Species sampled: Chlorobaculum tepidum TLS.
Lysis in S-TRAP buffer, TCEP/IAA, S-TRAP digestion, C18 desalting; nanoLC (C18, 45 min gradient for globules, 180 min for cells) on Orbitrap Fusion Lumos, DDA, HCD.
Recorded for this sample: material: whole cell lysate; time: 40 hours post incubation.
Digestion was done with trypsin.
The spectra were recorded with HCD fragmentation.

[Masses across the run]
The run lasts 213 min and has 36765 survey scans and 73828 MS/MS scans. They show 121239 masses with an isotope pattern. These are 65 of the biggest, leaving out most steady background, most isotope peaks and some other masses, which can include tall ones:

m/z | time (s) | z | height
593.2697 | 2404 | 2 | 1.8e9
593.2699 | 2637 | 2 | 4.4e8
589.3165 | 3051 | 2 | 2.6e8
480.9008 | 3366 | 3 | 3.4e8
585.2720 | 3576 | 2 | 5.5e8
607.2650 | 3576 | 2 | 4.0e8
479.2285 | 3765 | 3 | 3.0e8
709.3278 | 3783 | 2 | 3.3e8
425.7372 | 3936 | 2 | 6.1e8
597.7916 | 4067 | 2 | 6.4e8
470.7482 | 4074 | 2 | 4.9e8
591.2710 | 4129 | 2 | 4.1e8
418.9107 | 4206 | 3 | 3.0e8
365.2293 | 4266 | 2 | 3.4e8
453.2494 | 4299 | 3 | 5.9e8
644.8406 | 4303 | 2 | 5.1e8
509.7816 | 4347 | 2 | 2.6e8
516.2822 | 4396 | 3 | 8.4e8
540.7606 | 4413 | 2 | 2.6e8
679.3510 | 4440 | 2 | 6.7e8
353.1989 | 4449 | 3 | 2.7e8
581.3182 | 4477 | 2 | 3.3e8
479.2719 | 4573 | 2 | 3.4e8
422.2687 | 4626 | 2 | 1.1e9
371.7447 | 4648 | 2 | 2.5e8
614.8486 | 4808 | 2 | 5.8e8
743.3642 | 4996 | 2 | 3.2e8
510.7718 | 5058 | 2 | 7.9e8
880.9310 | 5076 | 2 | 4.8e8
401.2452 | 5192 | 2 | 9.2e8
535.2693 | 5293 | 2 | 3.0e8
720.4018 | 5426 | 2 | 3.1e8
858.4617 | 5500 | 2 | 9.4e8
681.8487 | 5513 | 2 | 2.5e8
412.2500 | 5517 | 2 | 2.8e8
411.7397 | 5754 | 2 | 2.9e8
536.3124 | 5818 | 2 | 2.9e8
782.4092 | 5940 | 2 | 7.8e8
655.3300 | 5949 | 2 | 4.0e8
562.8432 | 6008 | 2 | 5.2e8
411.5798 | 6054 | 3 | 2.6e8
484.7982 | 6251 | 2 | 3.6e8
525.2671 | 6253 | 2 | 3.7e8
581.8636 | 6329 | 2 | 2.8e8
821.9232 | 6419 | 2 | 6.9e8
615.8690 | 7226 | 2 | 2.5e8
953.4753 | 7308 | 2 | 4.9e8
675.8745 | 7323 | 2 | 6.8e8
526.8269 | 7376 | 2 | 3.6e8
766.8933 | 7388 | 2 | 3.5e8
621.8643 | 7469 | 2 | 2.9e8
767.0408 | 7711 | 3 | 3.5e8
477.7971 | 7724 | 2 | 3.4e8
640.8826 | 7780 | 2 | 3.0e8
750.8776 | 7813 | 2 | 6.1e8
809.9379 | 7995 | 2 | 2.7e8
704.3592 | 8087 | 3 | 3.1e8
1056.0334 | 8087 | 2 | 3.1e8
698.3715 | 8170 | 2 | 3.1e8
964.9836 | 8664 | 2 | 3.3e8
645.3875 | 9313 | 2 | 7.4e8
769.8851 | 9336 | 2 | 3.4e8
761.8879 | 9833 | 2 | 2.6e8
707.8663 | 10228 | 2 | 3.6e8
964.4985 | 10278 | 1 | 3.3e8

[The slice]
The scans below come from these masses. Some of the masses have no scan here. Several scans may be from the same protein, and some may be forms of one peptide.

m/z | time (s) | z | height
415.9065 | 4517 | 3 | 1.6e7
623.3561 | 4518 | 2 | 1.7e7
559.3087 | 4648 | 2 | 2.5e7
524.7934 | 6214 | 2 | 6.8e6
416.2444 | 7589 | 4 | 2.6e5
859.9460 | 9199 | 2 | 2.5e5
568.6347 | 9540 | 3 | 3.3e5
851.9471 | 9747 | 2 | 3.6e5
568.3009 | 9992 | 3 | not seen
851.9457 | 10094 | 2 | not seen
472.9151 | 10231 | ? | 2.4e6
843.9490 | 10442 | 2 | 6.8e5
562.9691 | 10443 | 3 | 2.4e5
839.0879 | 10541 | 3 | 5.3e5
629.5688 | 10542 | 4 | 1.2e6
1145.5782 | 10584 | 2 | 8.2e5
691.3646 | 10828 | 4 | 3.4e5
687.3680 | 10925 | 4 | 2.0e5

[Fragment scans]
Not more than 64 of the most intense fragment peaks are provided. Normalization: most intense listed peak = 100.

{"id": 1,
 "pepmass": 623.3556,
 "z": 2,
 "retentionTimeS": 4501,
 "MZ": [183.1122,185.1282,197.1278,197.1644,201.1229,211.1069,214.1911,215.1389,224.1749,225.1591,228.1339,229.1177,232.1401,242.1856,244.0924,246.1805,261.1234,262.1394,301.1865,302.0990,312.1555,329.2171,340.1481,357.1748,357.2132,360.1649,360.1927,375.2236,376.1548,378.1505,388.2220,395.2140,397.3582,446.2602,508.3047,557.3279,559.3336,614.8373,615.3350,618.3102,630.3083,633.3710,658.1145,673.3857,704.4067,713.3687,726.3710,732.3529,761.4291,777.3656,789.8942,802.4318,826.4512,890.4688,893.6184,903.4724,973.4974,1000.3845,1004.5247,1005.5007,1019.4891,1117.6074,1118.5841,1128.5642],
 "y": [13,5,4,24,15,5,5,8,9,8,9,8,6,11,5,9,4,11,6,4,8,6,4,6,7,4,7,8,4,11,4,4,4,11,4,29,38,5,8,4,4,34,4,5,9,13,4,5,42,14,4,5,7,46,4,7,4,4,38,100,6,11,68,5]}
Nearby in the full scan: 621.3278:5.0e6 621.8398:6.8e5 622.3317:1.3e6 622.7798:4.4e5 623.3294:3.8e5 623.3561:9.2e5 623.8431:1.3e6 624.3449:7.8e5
Annotated peaks:
mz,ion
214.1911,a2
224.1749,b2-H2O
225.1591,b2-NH3
242.1856,b2
262.1394,y2
357.2132,y3-H2O
375.2236,y3
446.2602,y4
614.8373,precursor-NH3^2
673.3857,y6
802.4318,y7
903.4724,y8
1004.5247,y9
1117.6074,y10
Proposed peptide: KITTENLALDK (near certain)
Probable co-eluting peptide: KLDEGAPYVVR/2 at m/z 623.84, with y5 633.3710, y6 704.4067, y7 761.4291, y8 890.4688, b9 973.4974, y9 1005.5007, y10 1118.5841

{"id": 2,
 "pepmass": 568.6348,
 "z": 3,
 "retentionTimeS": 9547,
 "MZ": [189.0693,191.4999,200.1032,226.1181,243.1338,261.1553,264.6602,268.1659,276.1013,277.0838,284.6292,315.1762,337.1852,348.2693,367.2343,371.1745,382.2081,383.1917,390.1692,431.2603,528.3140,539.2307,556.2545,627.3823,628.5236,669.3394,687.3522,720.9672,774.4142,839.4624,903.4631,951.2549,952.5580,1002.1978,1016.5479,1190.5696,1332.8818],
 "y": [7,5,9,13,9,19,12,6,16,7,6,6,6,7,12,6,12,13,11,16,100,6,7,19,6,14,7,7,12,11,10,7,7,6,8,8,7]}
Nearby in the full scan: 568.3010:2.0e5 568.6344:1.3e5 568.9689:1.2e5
Annotated peaks:
mz,ion
189.0693,b2
243.1338,int. IE
261.1553,y2
264.6602,y5^2
268.1659,int. PGL
276.1013,b3
277.0838,int. EM(+15.99)
367.2343,int. VPGL
371.1745,b4-H2O
382.2081,int. PGLN
390.1692,int. IEM(+15.99)
431.2603,y4
528.3140,y5
556.2545,b6-H2O
627.3823,y6
669.3394,b7-H2O
687.3522,b7
774.4142,y7
839.4624,y8-CH4SO
903.4631,y8
1016.5479,y9
Proposed peptide: MGSIQGLIEM(+15.99)VPGLNK as its M+1 isotope (near certain)

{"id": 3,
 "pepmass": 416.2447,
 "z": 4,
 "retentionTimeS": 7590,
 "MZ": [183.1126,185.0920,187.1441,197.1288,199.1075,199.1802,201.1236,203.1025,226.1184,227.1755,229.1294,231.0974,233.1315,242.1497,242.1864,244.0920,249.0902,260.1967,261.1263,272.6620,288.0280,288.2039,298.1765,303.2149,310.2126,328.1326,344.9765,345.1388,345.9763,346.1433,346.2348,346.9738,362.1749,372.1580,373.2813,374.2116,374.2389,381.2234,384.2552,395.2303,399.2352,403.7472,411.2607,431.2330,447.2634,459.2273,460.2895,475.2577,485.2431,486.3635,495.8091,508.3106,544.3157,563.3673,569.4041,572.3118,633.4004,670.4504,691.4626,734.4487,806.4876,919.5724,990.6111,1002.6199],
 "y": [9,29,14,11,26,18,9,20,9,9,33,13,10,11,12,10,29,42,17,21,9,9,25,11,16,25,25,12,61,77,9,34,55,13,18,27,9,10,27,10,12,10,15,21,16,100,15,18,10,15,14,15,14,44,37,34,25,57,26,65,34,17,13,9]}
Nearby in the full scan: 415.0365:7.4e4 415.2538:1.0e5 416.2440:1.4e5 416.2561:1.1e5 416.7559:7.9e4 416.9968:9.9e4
Annotated peaks:
mz,ion
187.1441,a2
197.1288,b2-H2O
298.1765,b3-H2O
303.2149,y2
346.2348,y5^2
403.7472,y6^2
460.2895,y7^2
495.8091,y8^2
563.3673,y4
691.4626,y5
806.4876,y6
919.5724,y7
990.6111,y8
Proposed peptide: ITTENLALDKFLKR (very likely)

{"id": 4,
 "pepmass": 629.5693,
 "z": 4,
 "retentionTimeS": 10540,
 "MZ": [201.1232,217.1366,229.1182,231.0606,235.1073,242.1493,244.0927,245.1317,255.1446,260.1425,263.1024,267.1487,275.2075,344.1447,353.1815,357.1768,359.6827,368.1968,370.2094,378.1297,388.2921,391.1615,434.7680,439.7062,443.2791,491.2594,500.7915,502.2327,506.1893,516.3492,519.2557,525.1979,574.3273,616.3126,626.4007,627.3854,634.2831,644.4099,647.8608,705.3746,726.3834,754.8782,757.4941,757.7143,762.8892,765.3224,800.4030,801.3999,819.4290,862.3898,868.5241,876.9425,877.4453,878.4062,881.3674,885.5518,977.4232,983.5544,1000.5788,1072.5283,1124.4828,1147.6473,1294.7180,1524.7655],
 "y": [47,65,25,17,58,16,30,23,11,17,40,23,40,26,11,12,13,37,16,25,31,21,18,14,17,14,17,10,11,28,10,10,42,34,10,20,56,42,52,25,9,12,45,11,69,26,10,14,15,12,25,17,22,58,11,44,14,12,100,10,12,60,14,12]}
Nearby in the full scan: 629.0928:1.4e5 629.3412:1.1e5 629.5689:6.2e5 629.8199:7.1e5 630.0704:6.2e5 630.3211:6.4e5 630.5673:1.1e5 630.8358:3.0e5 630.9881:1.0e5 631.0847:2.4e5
Annotated peaks:
mz,ion
201.1232,int. DL-CO
217.1366,a2
229.1182,int. DL
231.0606,int. DD
235.1073,int. FD-CO
242.1493,int. QL
244.0927,int. NE
245.1317,b2
260.1425,int. MK
263.1024,int. FD
275.2075,y2
344.1447,int. DLD
357.1768,int. DQL
370.2094,int. QLQ
378.1297,int. DDF
388.2921,y3
391.1615,int. NEF
434.7680,y7-NH3^2
439.7062,b7^2
443.2791,y7^2
500.7915,y8^2
506.1893,int. NEFD
516.3492,y4
519.2557,int. KNEF
525.1979,int. DDFF
574.3273,y9^2
616.3126,b5
627.3854,y5-NH3
644.4099,y5
647.8608,y10^2
705.3746,y11^2
757.4941,y6
757.7143,y18^3
762.8892,y12^2
801.3999,y19^3
819.4290,y13^2
868.5241,y7-NH3
876.9425,y14^2
877.4453,y14^2 isotope
878.4062,b7
885.5518,y7
983.5544,y8-NH3
1000.5788,y8
1147.6473,y9
1294.7180,y10
1524.7655,y12
Proposed peptide: LMKNEFDLDDFFDQLQQLKK (near certain)

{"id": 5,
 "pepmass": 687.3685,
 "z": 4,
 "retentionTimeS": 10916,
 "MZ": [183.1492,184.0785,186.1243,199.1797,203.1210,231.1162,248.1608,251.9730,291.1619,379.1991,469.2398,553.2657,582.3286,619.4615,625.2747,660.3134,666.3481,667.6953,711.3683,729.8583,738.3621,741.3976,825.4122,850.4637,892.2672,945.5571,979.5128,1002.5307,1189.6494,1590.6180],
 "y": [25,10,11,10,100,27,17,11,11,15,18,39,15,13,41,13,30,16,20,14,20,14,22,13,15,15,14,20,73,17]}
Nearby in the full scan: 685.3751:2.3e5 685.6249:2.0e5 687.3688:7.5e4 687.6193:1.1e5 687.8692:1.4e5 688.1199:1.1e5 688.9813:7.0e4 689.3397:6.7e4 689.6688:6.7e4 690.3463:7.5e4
Annotated peaks:
mz,ion
203.1210,a2
231.1162,b2
248.1608,y2
379.1991,y3
469.2398,int. PKQD
553.2657,y5
582.3286,int. PKQDL
666.3481,y6
711.3683,int. PKQDLE
850.4637,y8
979.5128,y9
1189.6494,y11
Proposed peptide: MVPKQDLENINFKPIEAIISSMTK (very likely)

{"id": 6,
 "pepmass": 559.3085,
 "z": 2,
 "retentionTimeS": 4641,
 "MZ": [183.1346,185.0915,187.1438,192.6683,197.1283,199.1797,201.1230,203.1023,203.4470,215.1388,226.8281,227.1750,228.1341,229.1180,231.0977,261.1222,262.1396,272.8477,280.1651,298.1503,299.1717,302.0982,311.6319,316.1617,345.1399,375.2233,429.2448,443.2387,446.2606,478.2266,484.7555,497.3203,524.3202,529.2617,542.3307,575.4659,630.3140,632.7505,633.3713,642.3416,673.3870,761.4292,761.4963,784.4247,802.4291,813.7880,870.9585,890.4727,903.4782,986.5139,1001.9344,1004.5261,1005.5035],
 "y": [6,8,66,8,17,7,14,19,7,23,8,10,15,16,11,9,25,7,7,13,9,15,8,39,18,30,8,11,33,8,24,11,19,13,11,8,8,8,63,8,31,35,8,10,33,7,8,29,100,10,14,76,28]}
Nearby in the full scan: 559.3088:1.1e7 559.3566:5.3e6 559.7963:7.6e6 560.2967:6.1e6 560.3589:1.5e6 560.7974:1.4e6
Compared with scan 1, this peptide measures about 128.09 Da lighter. Recurring here: scan 1's y2, y3, y4, y6, y7, y8 and y9.
Annotated peaks:
mz,ion
185.0915,int. TT-H2O
187.1438,a2
197.1283,b2-H2O
203.1023,int. TT
215.1388,b2
228.1341,int. NL
231.0977,int. TE
262.1396,y2
299.1717,int. NLA
345.1399,int. TEN
375.2233,y3
443.2387,y8-H2O^2
446.2606,y4
673.3870,y6
784.4247,y7-H2O
802.4291,y7
903.4782,y8
986.5139,y9-H2O
1004.5261,y9
Proposed peptide: ITTENLALDK (near certain)
Probable co-eluting peptide: LDEGAPYVVR/2 at m/z 559.80, with b2 229.1180, y5 633.3713, y7 761.4292, y8 890.4727, y9 1005.5035

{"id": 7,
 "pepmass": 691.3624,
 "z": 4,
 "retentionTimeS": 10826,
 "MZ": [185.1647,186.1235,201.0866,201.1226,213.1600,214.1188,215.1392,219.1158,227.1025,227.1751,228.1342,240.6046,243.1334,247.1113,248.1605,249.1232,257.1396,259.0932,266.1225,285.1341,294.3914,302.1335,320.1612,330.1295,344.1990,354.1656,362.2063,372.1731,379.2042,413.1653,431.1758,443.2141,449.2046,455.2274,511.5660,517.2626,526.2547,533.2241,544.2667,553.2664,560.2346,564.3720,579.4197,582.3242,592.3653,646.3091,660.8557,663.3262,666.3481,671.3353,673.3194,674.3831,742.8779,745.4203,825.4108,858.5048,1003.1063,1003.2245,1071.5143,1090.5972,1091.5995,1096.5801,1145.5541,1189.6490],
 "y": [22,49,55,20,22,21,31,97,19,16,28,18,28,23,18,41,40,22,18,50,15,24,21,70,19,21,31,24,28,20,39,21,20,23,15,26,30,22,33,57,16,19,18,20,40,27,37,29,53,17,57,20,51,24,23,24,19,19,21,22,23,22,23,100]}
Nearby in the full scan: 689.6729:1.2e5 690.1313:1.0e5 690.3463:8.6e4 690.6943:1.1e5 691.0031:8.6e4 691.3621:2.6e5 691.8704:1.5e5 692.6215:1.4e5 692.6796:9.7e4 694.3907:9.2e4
Compared with scan 5, this peptide measures about 15.98 Da heavier. Shared peaks include scan 5's y2, y3, y5, y6 and y11.
Annotated peaks:
mz,ion
219.1158,a2
247.1113,b2
248.1605,y2
379.2042,y3
449.2046,y4-NH3
455.2274,b4-NH3
553.2664,y5
582.3242,int. PKQDL
666.3481,y6
1071.5143,b9
1189.6490,y11
Proposed peptide: M(+15.99)VPKQDLENINFKPIEAIISSMTK (very likely)

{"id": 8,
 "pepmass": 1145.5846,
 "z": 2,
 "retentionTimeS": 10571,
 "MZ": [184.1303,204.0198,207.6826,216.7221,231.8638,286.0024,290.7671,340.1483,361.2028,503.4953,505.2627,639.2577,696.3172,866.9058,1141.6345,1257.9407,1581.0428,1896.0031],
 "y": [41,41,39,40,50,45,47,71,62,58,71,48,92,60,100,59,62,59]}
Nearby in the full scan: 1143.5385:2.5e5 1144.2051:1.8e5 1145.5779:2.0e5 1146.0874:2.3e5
Annotated peaks:
mz,ion
340.1483,b3
505.2627,y5-CH4SO
696.3172,b6
1896.0031,b17
Proposed peptide: (-17.03)-QDLENINFKPIEAIISSM(+15.99)TK (toss-up)

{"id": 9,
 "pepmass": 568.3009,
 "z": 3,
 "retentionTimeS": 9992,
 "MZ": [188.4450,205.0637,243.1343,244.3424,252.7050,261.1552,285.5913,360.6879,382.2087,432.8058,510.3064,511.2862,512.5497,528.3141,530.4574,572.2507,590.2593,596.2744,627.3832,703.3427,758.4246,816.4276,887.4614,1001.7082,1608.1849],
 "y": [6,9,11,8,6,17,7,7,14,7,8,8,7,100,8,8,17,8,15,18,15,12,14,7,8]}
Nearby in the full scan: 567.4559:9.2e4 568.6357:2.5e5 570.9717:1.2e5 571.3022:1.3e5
Annotated peaks:
mz,ion
205.0637,b2
243.1343,int. IE
261.1552,y2
382.2087,int. PGLN
511.2862,y5-NH3
528.3141,y5
572.2507,b6-H2O
590.2593,b6
627.3832,y6
703.3427,b7
758.4246,y7
816.4276,b8
887.4614,y8
Proposed peptide: M(+15.99)GSIQGLIEMVPGLNK (near certain)

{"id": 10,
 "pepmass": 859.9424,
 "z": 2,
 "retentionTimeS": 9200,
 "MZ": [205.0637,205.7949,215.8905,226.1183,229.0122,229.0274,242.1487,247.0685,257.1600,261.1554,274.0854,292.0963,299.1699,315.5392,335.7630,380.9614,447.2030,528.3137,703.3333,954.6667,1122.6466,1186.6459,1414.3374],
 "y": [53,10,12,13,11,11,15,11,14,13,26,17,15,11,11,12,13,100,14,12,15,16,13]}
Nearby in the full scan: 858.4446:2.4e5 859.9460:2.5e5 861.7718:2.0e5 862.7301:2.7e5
Compared with scan 9, the neutral mass is about 15.99 Da heavier. Recurring here: scan 9's b2, y2 and y5.
Annotated peaks:
mz,ion
205.0637,b2
242.1487,int. IQ
261.1554,y2
274.0854,b3-H2O
292.0963,b3
299.1699,int. IQG
528.3137,y5
1122.6466,y11-CH4SO
1186.6459,y11
Proposed peptide: M(+15.99)GSIQGLIEM(+15.99)VPGLNK (very likely)

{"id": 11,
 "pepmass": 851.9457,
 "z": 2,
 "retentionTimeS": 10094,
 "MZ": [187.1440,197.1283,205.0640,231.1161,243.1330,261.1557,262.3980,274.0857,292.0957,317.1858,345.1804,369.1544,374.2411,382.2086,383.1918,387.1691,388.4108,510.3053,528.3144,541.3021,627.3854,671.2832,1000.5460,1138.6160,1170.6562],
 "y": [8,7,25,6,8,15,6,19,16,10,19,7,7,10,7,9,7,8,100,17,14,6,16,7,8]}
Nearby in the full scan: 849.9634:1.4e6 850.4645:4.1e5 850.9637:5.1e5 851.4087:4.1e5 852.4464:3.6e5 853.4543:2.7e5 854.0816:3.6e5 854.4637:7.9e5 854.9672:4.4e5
Same neutral mass as scan 9, in a different charge state, but 2 min later. Shared peaks include that scan's b2, y2, y5 and y6.
Annotated peaks:
mz,ion
197.1283,int. VP
205.0640,b2
231.1161,int. MV
243.1330,int. IE
261.1557,y2
274.0857,b3-H2O
292.0957,b3
374.2411,y3
382.2086,int. PGLN
387.1691,b4-H2O
528.3144,y5
627.3854,y6
1000.5460,y9
1170.6562,y11
Proposed peptide: M(+15.99)GSIQGLIEMVPGLNK (near certain)

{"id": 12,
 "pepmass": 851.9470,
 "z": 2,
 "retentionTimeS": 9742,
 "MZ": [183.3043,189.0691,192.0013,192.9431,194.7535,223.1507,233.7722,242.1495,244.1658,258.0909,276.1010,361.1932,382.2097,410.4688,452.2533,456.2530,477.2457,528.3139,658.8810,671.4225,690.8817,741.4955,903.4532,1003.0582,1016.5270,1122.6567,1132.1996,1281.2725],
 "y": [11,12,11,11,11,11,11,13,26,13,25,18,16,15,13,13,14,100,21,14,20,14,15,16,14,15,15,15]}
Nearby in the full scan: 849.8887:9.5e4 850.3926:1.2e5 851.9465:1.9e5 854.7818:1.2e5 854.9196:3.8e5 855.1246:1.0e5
Relative to scan 10, the neutral mass is about 15.99 Da lighter. Shared peaks include scan 10's y5. Moved by the same mass: scan 10's b2 to 189.0691, b3 to 276.1010.
Annotated peaks:
mz,ion
189.0691,b2
258.0909,b3-H2O
276.1010,b3
382.2097,int. PGLN
528.3139,y5
903.4532,y8
1122.6567,y11-CH4SO
Proposed peptide: MGSIQGLIEM(+15.99)VPGLNK (very likely)

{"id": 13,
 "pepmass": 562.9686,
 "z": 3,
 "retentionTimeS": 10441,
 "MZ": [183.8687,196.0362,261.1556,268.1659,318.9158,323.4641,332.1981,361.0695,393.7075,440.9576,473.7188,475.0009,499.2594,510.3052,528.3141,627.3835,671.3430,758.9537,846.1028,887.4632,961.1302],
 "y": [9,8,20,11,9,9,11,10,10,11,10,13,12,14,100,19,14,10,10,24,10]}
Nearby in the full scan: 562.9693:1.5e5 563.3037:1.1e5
Against scan 11, this peptide measures about 15.99 Da lighter. Recurring here: that scan's y2, y5 and y6.
Annotated peaks:
mz,ion
261.1556,y2
268.1659,int. PGL
528.3141,y5
627.3835,y6
887.4632,y8
Proposed peptide: MGSIQGLIEMVPGLNK (very likely)

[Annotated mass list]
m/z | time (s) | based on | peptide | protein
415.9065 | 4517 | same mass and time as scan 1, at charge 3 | KITTENLALDK | ffh
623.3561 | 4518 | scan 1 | KITTENLALDK | ffh
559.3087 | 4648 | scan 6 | ITTENLALDK | ffh
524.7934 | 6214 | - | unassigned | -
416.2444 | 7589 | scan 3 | ITTENLALDKFLKR | ffh
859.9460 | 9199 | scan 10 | M(+15.99)GSIQGLIEM(+15.99)VPGLNK | ffh
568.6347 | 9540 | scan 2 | MGSIQGLIEM(+15.99)VPGLNK as its M+1 isotope | ffh
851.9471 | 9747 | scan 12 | MGSIQGLIEM(+15.99)VPGLNK | ffh
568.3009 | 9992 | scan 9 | M(+15.99)GSIQGLIEMVPGLNK | ffh
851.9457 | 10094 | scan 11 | M(+15.99)GSIQGLIEMVPGLNK | ffh
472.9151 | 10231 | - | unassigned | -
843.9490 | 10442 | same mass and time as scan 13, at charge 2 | MGSIQGLIEMVPGLNK | ffh
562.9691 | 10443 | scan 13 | MGSIQGLIEMVPGLNK | ffh
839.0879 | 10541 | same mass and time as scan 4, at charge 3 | LMKNEFDLDDFFDQLQQLKK | ffh
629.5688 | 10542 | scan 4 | LMKNEFDLDDFFDQLQQLKK | ffh
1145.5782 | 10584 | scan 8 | (-17.03)-QDLENINFKPIEAIISSM(+15.99)TK (uncertain) | ffh, if the peptide is right
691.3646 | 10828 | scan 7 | M(+15.99)VPKQDLENINFKPIEAIISSMTK | ffh
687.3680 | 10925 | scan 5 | MVPKQDLENINFKPIEAIISSMTK | ffh

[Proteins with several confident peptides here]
- Scans 1, 2, 3, 4, 5, 6, 7, 9, 10, 11, 12 and 13: 6 peptides of Signal recognition particle protein (ffh, Q8KD87). These scans cover residues 322-381 and 435-449 of its 449 residues. Scan 8 may belong here too.